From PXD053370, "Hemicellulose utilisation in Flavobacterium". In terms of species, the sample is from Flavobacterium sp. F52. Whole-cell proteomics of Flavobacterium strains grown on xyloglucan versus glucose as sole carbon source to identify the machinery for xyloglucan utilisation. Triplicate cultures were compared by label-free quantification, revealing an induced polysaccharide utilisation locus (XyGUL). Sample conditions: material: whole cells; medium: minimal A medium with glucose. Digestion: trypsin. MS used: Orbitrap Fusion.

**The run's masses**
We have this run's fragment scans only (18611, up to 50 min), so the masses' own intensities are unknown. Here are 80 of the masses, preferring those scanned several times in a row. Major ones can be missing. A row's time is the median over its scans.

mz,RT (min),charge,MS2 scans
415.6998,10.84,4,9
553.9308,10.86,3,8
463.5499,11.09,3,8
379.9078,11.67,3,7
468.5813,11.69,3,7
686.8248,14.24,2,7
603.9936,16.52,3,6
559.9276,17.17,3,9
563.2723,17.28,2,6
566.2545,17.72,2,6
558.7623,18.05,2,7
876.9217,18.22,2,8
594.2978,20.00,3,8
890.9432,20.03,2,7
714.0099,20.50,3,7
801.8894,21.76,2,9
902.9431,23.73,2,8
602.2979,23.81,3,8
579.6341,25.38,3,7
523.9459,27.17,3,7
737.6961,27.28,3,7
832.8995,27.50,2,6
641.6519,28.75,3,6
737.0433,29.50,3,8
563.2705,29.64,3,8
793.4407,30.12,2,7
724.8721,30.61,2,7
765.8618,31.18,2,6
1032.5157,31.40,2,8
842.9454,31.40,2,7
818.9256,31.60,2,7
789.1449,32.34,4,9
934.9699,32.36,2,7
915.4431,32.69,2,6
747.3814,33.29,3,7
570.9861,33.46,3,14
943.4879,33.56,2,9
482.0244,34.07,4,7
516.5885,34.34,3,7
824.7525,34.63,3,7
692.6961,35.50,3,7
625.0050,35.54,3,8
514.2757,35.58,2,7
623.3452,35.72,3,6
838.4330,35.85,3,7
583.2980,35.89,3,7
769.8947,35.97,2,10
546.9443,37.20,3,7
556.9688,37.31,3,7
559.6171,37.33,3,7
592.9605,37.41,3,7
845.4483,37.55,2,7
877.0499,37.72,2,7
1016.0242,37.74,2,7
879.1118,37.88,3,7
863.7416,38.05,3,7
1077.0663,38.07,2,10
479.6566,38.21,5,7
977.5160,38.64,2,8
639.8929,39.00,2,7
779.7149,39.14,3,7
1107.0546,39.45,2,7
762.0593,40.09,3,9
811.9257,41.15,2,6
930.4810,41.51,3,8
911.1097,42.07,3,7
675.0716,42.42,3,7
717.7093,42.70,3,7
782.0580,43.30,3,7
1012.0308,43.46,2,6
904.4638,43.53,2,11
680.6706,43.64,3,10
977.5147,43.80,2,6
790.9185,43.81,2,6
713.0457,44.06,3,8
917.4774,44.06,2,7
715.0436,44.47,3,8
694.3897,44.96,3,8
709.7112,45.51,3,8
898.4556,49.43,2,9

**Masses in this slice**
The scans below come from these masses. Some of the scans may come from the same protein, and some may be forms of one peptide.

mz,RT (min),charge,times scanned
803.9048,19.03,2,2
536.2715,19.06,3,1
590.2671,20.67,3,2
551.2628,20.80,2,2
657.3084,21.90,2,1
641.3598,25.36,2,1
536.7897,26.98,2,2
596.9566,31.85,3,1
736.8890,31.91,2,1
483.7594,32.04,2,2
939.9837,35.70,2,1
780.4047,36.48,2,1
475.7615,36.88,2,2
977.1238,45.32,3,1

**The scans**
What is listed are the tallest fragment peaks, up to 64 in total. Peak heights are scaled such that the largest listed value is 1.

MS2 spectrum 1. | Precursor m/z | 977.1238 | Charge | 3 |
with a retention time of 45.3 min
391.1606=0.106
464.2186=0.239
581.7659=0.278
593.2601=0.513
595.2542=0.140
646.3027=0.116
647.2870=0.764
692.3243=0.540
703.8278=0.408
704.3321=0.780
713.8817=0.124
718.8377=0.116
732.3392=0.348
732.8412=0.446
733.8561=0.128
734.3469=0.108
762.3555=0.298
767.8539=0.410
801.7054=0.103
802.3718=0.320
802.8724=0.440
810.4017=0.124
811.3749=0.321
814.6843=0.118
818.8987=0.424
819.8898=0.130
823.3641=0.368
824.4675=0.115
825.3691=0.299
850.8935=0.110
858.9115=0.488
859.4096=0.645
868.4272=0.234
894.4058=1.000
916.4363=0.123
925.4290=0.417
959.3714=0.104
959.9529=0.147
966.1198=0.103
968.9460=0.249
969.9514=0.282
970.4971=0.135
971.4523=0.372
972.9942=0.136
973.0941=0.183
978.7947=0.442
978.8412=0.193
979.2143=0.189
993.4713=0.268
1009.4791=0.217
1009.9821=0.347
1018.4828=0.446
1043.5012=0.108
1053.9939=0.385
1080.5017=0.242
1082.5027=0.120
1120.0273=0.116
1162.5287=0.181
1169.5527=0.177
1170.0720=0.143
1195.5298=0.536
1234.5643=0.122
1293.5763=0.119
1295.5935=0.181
Fragment matches: 464.2186 is y4+, 593.2601 is y5+ +E, 692.3243 is y6+ +V, 823.3641 is y7+ +M, 894.4058 is y8+ +A, 993.4713 is y9+ +V, 1080.5017 is y10+ +S, 1195.5298 is y11+ +D, 762.3555 is y15++, 818.8987 is y16++ +I, 1162.5287 is b10+, 581.7659 is b10++, 1293.5763 is b11+ +M, 647.2870 is b11++, 703.8278 is b12++ +I, 732.3392 is b13++ +G, 767.8539 is b14++ +A, 811.3749 is b15++ +S, 925.4290 is b17++ +LD, 968.9460 is b18++ +S, 1018.4828 is b19++ +V, 1053.9939 is b20++ +A, 646.3027 is y12-NH3++, 802.3718 is b15-H2O++, 858.9115 is b16-H2O++, 859.4096 is b16-NH3++, 1009.4791 is b19-H2O++, 971.4523 is parent-NH3+++, 732.8412 is b13++ isotope, 802.8724 is b15-H2O++ isotope, 1009.9821 is b19-H2O++ isotope
Interpretation: TELEKSDIDMMIGASLDSVAMVEGEMK, confident

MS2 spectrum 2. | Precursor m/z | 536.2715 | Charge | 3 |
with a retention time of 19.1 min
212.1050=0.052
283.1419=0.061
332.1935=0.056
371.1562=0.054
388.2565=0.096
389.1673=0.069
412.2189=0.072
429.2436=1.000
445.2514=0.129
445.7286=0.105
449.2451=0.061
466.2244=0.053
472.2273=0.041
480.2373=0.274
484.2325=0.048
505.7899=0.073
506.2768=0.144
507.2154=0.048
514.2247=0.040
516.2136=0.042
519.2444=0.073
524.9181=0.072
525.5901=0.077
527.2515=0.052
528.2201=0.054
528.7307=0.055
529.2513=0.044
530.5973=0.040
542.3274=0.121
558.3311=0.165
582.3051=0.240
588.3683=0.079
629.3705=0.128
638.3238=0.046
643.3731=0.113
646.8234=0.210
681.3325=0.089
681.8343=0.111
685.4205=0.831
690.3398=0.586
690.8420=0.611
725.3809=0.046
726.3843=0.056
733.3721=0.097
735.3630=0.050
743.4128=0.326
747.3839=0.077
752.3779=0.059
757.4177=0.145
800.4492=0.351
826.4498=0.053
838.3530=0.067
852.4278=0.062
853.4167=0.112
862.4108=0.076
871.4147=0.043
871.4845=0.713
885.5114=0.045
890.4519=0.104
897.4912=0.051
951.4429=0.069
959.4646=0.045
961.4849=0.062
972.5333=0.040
Fragment matches: 332.1935 is y3+ +NAK, 429.2436 is y4+ +P, 542.3274 is y5+ +I, 643.3731 is y6+ +T, 757.4177 is y7+ +N, 885.5114 is y8+ +K, 582.3051 is y10++ +YD, 646.8234 is y11++ +E, 690.3398 is y12++ +S, 412.2189 is y4-NH3+, 681.3325 is y12-H2O++, 681.8343 is y12-NH3++, 530.5973 is parent-NH3+++, 690.8420 is y12++ isotope
Interpretation: NLSEYDKNTIPNAK, confident

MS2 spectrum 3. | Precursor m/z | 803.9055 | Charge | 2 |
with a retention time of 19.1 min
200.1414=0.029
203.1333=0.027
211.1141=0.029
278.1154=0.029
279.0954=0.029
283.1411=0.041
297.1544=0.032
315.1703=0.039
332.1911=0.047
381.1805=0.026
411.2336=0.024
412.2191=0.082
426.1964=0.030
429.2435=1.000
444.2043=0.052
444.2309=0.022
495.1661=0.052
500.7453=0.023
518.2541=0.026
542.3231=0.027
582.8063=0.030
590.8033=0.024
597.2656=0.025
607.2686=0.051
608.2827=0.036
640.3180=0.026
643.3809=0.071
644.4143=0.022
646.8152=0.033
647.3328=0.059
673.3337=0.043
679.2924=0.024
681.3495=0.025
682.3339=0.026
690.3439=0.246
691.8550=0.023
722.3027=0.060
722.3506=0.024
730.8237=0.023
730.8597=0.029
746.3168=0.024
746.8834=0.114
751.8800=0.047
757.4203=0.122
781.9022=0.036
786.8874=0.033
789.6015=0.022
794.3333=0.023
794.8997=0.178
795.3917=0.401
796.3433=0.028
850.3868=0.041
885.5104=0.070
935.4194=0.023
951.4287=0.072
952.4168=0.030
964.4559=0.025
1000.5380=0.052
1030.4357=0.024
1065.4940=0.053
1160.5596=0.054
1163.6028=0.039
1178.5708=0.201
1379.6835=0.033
The same neutral mass as scan 2, at another charge and at about the same time. The peaks in common include that scan's y3+, y4+, y5+, y6+, y7+, y8+, y11++ and y12++.
Fragment matches: 332.1911 is y3+ +NAK, 429.2435 is y4+ +P, 542.3231 is y5+ +I, 643.3809 is y6+ +T, 757.4203 is y7+ +N, 885.5104 is y8+ +K, 1000.5380 is y9+ +D, 1163.6028 is y10+ +Y, 646.8152 is y11++ +E, 1379.6835 is y12+ +S, 690.3439 is y12++, 746.8834 is y13++ +L, 315.1703 is b3+ +NLS, 444.2043 is b4+ +E, 607.2686 is b5+ +Y, 722.3027 is b6+ +D, 850.3868 is b7+ +K, 964.4559 is b8+ +N, 1065.4940 is b9+ +T, 1178.5708 is b10+ +I, 730.8597 is b13++ +PNA, 411.2336 is y4-H2O+, 412.2191 is y4-NH3+, 681.3495 is y12-H2O++, 297.1544 is b3-H2O+, 426.1964 is b4-H2O+, 1160.5596 is b10-H2O+, 722.3506 is b13-NH3++, 200.1414 is a2+, 794.8997 is parent-H2O++, 795.3917 is parent-NH3++, 279.0954 is internal-YD, 283.1411 is internal-PNA
Interpretation: NLSEYDKNTIPNAK, confident

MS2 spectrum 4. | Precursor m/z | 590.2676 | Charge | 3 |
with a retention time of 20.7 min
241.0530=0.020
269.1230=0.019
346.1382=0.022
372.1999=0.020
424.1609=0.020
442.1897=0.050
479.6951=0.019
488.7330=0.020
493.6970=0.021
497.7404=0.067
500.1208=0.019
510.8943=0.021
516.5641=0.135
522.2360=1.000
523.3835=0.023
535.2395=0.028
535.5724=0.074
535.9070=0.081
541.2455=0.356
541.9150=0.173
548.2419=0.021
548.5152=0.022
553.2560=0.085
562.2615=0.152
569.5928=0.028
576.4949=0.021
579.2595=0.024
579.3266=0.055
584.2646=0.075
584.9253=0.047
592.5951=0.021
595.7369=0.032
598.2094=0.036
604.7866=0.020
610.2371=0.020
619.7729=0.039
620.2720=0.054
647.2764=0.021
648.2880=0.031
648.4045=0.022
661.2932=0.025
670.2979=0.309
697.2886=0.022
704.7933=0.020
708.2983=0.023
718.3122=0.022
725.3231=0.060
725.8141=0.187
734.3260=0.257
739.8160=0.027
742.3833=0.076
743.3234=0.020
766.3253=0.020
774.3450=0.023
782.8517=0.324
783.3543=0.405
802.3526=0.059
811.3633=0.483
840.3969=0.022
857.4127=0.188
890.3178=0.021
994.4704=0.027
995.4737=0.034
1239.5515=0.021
Fragment matches: 579.3266 is y4+, 742.3833 is y5+ +Y, 857.4127 is y6+ +D, 994.4704 is y7+ +H, 497.7404 is y7++, 562.2615 is y8++ +E, 619.7729 is y9++ +D, 670.2979 is y10++ +T, 734.3260 is y11++ +Q, 782.8517 is y12++ +P, 522.2360 is y12+++, 811.3633 is y13++ +G, 541.2455 is y13+++, 595.7369 is b10++, 488.7330 is y7-H2O++, 553.2560 is y8-H2O++, 661.2932 is y10-H2O++, 725.3231 is y11-H2O++, 725.8141 is y11-NH3++, 774.3450 is y12-NH3++, 802.3526 is y13-H2O++, 584.2646 is parent-H2O+++, 442.1897 is internal-PQTD, 620.2720 is y9++ isotope, 783.3543 is y12++ isotope, 995.4737 is y7+ isotope
Interpretation: FGPQTDEHDYEFKR, confident

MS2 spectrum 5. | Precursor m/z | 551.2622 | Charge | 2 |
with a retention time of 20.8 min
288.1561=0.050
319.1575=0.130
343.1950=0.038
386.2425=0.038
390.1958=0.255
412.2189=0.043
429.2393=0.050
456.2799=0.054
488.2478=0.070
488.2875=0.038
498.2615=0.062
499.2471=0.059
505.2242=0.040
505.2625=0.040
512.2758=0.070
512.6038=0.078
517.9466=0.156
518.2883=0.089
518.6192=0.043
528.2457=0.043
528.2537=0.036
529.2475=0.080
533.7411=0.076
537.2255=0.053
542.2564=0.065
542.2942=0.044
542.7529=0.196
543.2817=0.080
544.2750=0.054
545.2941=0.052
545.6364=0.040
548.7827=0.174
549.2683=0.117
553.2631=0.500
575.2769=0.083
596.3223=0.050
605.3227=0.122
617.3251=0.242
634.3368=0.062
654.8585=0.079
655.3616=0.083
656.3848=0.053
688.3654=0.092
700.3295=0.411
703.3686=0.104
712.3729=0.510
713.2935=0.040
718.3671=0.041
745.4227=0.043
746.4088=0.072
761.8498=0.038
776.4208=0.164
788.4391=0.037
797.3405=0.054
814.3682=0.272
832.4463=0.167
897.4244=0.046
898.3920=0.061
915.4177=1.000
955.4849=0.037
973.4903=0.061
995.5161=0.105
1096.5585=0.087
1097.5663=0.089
Fragment matches: 319.1575 is y3+ +DGK, 390.1958 is y4+ +A, 553.2631 is y5+ +Y, 700.3295 is y6+ +F, 814.3682 is y7+ +N, 915.4177 is y8+ +T, 288.1561 is b3+ +SVT, 549.2683 is b5+ +NF, 898.3920 is b8+ +YAD, 797.3405 is y7-NH3+, 897.4244 is y8-H2O+, 542.2564 is parent-H2O++, 542.7529 is parent-NH3++
Interpretation: SVTNFYADGK, confident

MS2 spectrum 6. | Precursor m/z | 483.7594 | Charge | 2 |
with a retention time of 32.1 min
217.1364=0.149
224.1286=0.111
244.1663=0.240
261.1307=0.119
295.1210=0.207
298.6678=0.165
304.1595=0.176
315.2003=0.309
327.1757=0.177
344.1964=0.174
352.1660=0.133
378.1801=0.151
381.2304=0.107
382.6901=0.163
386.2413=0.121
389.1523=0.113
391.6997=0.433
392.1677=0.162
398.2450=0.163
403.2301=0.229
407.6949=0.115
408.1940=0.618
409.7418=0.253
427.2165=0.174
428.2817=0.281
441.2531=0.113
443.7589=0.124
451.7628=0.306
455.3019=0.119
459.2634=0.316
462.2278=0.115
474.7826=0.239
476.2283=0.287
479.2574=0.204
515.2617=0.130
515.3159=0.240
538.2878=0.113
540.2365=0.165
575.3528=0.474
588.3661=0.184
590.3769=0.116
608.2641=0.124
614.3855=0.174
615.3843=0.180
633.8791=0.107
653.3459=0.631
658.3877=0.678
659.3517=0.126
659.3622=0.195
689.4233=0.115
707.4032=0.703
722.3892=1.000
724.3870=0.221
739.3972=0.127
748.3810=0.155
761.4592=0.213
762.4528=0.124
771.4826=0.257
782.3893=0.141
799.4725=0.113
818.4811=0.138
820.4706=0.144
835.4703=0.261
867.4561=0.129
Fragment matches: 244.1663 is y2+ +PK, 315.2003 is y3+ +A, 428.2817 is y4+ +I, 575.3528 is y5+ +F, 722.3892 is y6+ +M[+15.9949], 835.4703 is y7+ +I, 392.1677 is b3+ +MIM[+15.9949], 658.3877 is y6-CH4SO+, 659.3517 is b6-CH4SO+, 217.1364 is a2+, 451.7628 is parent-CH4SO++, 408.1940 is internal-IM[+15.9949]F
Interpretation: MIM[+15.9949]FIAPK, confident

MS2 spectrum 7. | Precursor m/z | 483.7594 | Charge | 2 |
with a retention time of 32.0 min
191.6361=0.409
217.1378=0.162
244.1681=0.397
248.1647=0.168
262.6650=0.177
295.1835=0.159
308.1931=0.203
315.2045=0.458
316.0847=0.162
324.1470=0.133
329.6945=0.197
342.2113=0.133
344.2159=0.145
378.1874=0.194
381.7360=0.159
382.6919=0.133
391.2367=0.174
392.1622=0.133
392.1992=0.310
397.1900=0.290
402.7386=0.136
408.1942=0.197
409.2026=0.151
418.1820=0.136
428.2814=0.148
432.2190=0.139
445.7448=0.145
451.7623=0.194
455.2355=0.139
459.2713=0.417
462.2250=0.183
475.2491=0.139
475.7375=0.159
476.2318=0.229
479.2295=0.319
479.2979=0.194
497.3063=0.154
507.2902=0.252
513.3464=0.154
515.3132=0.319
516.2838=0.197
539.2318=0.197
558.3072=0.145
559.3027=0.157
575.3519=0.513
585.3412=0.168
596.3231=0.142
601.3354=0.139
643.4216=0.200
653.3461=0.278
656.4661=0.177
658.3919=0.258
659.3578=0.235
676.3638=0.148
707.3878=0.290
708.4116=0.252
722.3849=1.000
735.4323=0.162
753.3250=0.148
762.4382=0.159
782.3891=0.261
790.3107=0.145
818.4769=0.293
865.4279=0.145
The same precursor as scan 6 and at about the same time. Shared peaks include scan 6's b3+, y2+, y3+, y4+, y5+ and y6+.
Fragment matches: 244.1681 is y2+ +PK, 315.2045 is y3+ +A, 428.2814 is y4+ +I, 575.3519 is y5+ +F, 722.3849 is y6+ +M[+15.9949], 392.1622 is b3+ +MIM[+15.9949], 539.2318 is b4+ +F, 658.3919 is y6-CH4SO+, 659.3578 is b6-CH4SO+, 217.1378 is a2+, 451.7623 is parent-CH4SO++, 475.2491 is parent-NH3++, 408.1942 is internal-IM[+15.9949]F, 479.2295 is internal-M[+15.9949]FIA
Interpretation: MIM[+15.9949]FIAPK, confident

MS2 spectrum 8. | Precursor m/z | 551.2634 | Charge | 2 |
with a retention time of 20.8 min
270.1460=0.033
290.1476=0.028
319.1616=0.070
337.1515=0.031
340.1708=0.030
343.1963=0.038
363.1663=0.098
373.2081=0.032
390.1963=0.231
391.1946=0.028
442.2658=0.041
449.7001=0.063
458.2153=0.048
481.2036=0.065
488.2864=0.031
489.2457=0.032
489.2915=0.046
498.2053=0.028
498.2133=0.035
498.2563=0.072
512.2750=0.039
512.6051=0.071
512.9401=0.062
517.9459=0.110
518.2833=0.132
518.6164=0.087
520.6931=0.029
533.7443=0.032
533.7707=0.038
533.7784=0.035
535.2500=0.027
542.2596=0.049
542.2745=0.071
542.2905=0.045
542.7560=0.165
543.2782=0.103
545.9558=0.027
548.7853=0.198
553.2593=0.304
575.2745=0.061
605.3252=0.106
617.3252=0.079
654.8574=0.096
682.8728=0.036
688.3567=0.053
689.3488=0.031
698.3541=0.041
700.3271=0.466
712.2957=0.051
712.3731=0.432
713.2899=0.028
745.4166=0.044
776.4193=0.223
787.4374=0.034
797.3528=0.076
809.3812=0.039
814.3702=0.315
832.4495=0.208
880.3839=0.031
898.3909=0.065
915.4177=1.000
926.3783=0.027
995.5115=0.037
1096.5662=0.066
The same precursor as scan 5 and at about the same time. The peaks in common include that scan's b8+, y3+, y4+, y5+, y6+, y7+ and y8+.
Fragment matches: 319.1616 is y3+ +DGK, 390.1963 is y4+ +A, 553.2593 is y5+ +Y, 700.3271 is y6+ +F, 814.3702 is y7+ +N, 915.4177 is y8+ +T, 458.2153 is y8++, 898.3909 is b8+, 535.2500 is y5-H2O+, 449.7001 is y8-NH3++, 270.1460 is b3-H2O+, 880.3839 is b8-H2O+, 542.2596 is parent-H2O++, 363.1663 is internal-TNF
Interpretation: SVTNFYADGK, confident

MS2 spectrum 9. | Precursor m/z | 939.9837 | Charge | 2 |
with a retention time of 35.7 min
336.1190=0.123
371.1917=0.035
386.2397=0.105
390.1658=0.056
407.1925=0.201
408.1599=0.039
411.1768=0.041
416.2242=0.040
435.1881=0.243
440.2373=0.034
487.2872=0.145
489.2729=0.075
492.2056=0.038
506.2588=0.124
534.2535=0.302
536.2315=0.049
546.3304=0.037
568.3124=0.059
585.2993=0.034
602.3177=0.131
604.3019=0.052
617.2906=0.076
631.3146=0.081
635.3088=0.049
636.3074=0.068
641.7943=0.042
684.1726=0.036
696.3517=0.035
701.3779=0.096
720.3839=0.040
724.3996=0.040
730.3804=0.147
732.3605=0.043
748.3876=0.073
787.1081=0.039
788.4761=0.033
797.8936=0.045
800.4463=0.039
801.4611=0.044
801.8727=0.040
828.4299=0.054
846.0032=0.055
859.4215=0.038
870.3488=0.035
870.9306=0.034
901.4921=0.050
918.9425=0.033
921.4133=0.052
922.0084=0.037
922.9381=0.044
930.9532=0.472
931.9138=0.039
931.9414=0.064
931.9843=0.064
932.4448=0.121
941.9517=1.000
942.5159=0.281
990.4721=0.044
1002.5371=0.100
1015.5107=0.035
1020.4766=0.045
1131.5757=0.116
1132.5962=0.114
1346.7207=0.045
Fragment matches: 386.2397 is y4+, 487.2872 is y5+ +T, 602.3177 is y6+ +D, 701.3779 is y7+ +V, 800.4463 is y8+ +V, 901.4921 is y9+ +T, 1002.5371 is y10+ +T, 1131.5757 is y11+ +E, 336.1190 is b3+ +YGD, 435.1881 is b4+ +V, 534.2535 is b5+ +V, 635.3088 is b6+ +T, 748.3876 is b7+ +I, 585.2993 is y6-NH3+, 617.2906 is b6-H2O+, 730.3804 is b7-H2O+, 859.4215 is b8-H2O+, 407.1925 is a4+, 506.2588 is a5+, 371.1917 is internal-GDVV
Interpretation: YGDVVTIETTVVDTPAAK, confident

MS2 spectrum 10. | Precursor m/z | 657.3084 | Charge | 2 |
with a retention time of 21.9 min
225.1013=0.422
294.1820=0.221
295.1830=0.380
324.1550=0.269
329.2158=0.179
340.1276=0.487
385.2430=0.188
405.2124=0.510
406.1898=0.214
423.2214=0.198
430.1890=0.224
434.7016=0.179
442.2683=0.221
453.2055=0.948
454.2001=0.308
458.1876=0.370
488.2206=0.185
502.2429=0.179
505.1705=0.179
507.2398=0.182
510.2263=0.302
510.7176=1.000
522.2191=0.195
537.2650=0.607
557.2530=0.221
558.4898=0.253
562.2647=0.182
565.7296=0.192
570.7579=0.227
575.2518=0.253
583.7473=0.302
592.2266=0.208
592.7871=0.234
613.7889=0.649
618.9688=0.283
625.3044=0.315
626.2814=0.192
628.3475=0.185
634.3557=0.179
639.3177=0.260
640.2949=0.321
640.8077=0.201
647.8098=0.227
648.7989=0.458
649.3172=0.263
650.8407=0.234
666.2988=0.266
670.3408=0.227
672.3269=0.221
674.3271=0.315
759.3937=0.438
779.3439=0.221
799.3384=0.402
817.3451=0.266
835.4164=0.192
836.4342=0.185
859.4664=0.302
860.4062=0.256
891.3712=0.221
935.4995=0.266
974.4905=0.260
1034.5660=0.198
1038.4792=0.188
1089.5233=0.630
Fragment matches: 294.1820 is y2+ +FK, 423.2214 is y3+ +E, 537.2650 is y4+ +N, 674.3271 is y5+ +H, 860.4062 is y6+ +W, 225.1013 is b2+ +SH, 340.1276 is b3+ +D, 453.2055 is b4+ +L, 510.2263 is b8++, 583.7473 is b9++ +F, 405.2124 is y3-H2O+, 406.1898 is y3-NH3+, 575.2518 is b9-NH3++, 647.8098 is parent-H2O++
Interpretation: SHDLWHNEFK with an M+1 precursor, fairly confident

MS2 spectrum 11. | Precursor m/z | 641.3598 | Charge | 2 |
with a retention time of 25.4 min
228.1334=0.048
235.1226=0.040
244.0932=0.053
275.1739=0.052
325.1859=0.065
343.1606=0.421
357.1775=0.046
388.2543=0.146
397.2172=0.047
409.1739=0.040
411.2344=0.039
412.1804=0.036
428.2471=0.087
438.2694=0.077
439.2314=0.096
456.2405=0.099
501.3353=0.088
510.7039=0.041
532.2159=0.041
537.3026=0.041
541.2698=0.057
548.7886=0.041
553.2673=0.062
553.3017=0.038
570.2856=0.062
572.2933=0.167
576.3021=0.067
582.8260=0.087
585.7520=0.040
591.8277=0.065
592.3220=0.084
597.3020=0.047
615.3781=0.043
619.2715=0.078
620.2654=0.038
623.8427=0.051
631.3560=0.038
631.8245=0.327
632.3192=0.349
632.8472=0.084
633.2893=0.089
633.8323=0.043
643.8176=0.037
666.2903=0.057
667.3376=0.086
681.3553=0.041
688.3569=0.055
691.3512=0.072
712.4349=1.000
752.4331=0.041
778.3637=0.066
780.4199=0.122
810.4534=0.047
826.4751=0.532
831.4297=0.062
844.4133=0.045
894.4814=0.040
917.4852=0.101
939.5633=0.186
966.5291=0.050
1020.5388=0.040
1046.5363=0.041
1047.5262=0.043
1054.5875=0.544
Fragment matches: 275.1739 is y2+ +QK, 388.2543 is y3+ +I, 501.3353 is y4+ +L, 615.3781 is y5+ +N, 712.4349 is y6+ +P, 826.4751 is y7+ +N, 939.5633 is y8+ +I, 1054.5875 is y9+ +D, 591.8277 is y10++ +Q, 228.1334 is b2+ +VQ, 343.1606 is b3+ +D, 456.2405 is b4+ +I, 570.2856 is b5+ +N, 667.3376 is b6+ +P, 582.8260 is y10-H2O++, 553.2673 is b5-NH3+, 428.2471 is a4+, 632.8472 is parent-NH3++, 244.0932 is internal-QD, 325.1859 is internal-INP, 357.1775 is internal-QDI, 438.2694 is internal-PNLI, 439.2314 is internal-INPN
Interpretation: VQDINPNLIQK, confident

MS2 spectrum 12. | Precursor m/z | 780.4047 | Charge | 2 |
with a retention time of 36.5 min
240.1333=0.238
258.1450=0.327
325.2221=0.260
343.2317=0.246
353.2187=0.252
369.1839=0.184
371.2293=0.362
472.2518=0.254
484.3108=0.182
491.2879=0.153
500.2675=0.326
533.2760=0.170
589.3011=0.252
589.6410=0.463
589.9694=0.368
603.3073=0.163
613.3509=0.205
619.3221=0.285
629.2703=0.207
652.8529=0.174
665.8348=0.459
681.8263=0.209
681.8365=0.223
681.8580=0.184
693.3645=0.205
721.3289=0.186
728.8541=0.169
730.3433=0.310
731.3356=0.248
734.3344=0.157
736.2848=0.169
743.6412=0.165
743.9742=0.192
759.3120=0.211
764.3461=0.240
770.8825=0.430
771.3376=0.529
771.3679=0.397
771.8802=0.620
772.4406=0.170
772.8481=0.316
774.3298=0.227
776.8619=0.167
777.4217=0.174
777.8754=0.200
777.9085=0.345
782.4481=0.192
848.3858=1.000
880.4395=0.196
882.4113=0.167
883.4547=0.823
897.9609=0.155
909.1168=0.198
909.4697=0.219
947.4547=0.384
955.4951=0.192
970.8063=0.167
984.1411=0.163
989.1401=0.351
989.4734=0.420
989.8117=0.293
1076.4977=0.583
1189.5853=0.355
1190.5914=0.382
Fragment matches: 472.2518 is y4+, 619.3221 is y5+ +F, 734.3344 is y6+ +D, 848.3858 is y7+ +N, 947.4547 is y8+ +V, 1076.4977 is y9+ +E, 1189.5853 is y10+ +I, 258.1450 is b3+ +VGT, 371.2293 is b4+ +I, 484.3108 is b5+ +I, 613.3509 is b6+ +E, 693.3645 is y12-H2O++, 240.1333 is b3-H2O+, 353.2187 is b4-H2O+, 343.2317 is a4+, 771.8802 is parent-NH3++, 1190.5914 is y10+ isotope
Interpretation: VGTIIEVNDFPEAR, confident

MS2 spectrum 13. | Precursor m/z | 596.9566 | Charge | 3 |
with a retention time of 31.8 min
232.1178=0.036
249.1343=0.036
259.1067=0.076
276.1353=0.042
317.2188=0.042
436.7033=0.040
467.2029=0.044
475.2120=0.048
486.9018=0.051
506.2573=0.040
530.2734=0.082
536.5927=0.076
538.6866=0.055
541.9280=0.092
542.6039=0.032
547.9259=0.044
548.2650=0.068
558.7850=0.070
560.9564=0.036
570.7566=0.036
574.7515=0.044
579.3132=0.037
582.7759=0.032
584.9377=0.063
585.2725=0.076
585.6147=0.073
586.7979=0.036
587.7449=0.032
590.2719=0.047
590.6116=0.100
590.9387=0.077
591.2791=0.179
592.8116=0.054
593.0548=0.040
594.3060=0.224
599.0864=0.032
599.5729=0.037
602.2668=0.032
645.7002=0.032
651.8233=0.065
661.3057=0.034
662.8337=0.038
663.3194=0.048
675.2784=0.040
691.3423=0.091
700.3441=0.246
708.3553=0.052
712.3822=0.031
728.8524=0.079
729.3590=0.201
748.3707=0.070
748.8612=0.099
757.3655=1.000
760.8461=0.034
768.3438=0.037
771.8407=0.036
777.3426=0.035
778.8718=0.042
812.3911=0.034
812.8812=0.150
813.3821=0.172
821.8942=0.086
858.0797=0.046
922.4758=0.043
Fragment matches: nothing assigned
Interpretation: no peptide assigned

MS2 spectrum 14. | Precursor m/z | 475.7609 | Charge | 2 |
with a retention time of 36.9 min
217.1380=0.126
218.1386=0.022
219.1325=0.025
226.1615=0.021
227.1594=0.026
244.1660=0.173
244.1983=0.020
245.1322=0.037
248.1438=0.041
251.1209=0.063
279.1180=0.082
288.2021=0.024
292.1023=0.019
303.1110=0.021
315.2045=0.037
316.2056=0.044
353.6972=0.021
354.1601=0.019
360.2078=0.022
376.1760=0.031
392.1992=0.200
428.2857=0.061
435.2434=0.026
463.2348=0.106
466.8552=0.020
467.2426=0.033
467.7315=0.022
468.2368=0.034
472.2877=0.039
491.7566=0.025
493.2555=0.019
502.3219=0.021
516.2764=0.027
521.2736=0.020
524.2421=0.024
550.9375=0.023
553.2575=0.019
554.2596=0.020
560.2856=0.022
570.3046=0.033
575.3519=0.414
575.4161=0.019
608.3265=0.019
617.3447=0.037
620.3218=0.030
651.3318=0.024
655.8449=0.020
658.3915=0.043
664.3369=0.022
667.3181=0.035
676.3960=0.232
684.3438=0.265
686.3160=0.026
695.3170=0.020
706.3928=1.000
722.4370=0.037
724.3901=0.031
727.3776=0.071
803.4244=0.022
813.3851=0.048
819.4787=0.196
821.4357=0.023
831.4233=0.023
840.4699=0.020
Relative to scan 6, this peptide measures about 16.00 Da lighter. Recurring here: scan 6's y2+, y3+, y4+ and y5+. Moved by the same mass: that scan's b3+ to 376.1760, y6+ to 706.3928, y7+ to 819.4787.
Fragment matches: 244.1660 is y2+ +PK, 315.2045 is y3+ +A, 428.2857 is y4+ +I, 575.3519 is y5+ +F, 706.3928 is y6+ +M, 353.6972 is y6++, 819.4787 is y7+ +I, 245.1322 is b2+ +MI, 376.1760 is b3+ +M, 217.1380 is a2+, 467.2426 is parent-NH3++, 251.1209 is internal-MF-CO, 279.1180 is internal-MF, 392.1992 is internal-IMF, 463.2348 is internal-MFIA
Interpretation: MIMFIAPK, confident

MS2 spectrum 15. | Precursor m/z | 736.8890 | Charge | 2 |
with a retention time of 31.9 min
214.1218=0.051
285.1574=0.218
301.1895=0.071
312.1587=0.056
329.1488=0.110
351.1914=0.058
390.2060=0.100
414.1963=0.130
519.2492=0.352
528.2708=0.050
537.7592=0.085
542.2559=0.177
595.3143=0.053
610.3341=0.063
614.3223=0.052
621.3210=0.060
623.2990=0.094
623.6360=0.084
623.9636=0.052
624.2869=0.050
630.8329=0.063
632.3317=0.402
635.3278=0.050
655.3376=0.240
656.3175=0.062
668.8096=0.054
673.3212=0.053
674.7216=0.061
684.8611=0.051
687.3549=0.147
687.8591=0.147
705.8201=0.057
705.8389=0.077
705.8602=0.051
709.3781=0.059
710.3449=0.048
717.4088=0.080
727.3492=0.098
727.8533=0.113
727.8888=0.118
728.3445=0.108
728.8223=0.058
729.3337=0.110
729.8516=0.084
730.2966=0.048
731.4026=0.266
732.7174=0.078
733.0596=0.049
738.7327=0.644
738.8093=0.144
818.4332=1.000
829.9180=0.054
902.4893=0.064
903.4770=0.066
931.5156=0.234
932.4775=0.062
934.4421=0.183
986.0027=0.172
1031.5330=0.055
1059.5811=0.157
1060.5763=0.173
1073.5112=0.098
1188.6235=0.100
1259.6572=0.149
Fragment matches: 390.2060 is y3+ +TNR, 519.2492 is y4+ +E, 632.3317 is y5+ +L, 731.4026 is y6+ +V, 818.4332 is y7+ +S, 931.5156 is y8+ +I, 1059.5811 is y9+ +Q, 1188.6235 is y10+ +E, 1259.6572 is y11+ +A, 214.1218 is b2+ +NV, 285.1574 is b3+ +A, 414.1963 is b4+ +E, 542.2559 is b5+ +Q, 655.3376 is b6+ +I, 614.3223 is y5-H2O+, 621.3210 is y11-H2O++, 727.8888 is parent-H2O++, 1060.5763 is y9+ isotope
Interpretation: NVAEQISVLETNR, confident

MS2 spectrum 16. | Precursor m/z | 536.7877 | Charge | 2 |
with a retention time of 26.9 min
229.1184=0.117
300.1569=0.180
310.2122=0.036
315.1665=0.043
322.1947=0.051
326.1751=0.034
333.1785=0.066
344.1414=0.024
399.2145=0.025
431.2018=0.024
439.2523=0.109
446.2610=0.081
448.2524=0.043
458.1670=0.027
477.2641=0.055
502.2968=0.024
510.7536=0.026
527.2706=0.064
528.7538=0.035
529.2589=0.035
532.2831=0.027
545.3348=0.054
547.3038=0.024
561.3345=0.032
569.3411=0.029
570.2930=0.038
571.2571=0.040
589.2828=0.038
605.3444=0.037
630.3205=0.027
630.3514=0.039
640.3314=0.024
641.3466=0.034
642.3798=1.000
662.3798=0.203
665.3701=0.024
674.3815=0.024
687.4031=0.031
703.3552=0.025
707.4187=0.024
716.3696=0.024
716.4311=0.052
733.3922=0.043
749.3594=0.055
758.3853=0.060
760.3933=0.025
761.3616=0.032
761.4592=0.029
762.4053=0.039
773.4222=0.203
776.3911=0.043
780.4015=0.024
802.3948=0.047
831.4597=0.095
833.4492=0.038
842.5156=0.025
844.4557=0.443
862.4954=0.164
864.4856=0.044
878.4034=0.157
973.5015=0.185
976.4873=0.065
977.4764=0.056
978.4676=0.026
Fragment matches: 333.1785 is y3+ +EGK, 446.2610 is y4+ +L, 545.3348 is y5+ +V, 642.3798 is y6+ +P, 773.4222 is y7+ +M, 844.4557 is y8+ +A, 973.5015 is y9+ +E, 229.1184 is b2+ +VE, 300.1569 is b3+ +A, 431.2018 is b4+ +M, 315.1665 is y3-H2O+, 310.2122 is internal-PVL, 439.2523 is internal-PVLE
Interpretation: VEAMPVLEGK, confident

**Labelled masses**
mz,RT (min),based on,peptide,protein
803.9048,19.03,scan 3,NLSEYDKNTIPNAK,ribH
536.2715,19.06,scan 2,NLSEYDKNTIPNAK,ribH
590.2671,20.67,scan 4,FGPQTDEHDYEFKR,infC
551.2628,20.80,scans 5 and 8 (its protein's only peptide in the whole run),SVTNFYADGK,Uncharacterized protein (A0A444VYL6) (rests on one peptide)
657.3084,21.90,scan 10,SHDLWHNEFK with an M+1 precursor,Acetolactate synthase (A0A444VYF4)
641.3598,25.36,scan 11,VQDINPNLIQK,Sigma-54 dependent transcription regulator (A0A444W1F0)
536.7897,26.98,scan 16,VEAMPVLEGK,infC
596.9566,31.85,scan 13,unknown,-
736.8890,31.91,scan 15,NVAEQISVLETNR,Sigma-54 dependent transcription regulator (A0A444W1F0)
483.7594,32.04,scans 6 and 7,MIM[+15.9949]FIAPK,infC
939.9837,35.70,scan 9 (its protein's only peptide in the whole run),YGDVVTIETTVVDTPAAK,Acyl-CoA thioester hydrolase YbgC (A0AAC9GIW2) (rests on one peptide)
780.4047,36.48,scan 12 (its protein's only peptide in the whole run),VGTIIEVNDFPEAR,ygjH (rests on one peptide)
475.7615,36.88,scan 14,MIMFIAPK,infC
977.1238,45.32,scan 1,TELEKSDIDMMIGASLDSVAMVEGEMK,-

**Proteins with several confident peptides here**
- Scans 4, 6, 7, 14 and 16: 3 peptides of Translation initiation factor IF-3 (infC, A0ABY0M4F6, Flavobacterium anhuiense). These scans cover residues 101-114, 161-170 and 172-179 of its 182 residues.
- Scans 11 and 15: 2 peptides of Sigma-54 dependent transcription regulator (NU08_1368, A0A444W1F0, Flavobacterium anhuiense). These scans cover residues 248-260 and 327-337 of its 432 residues.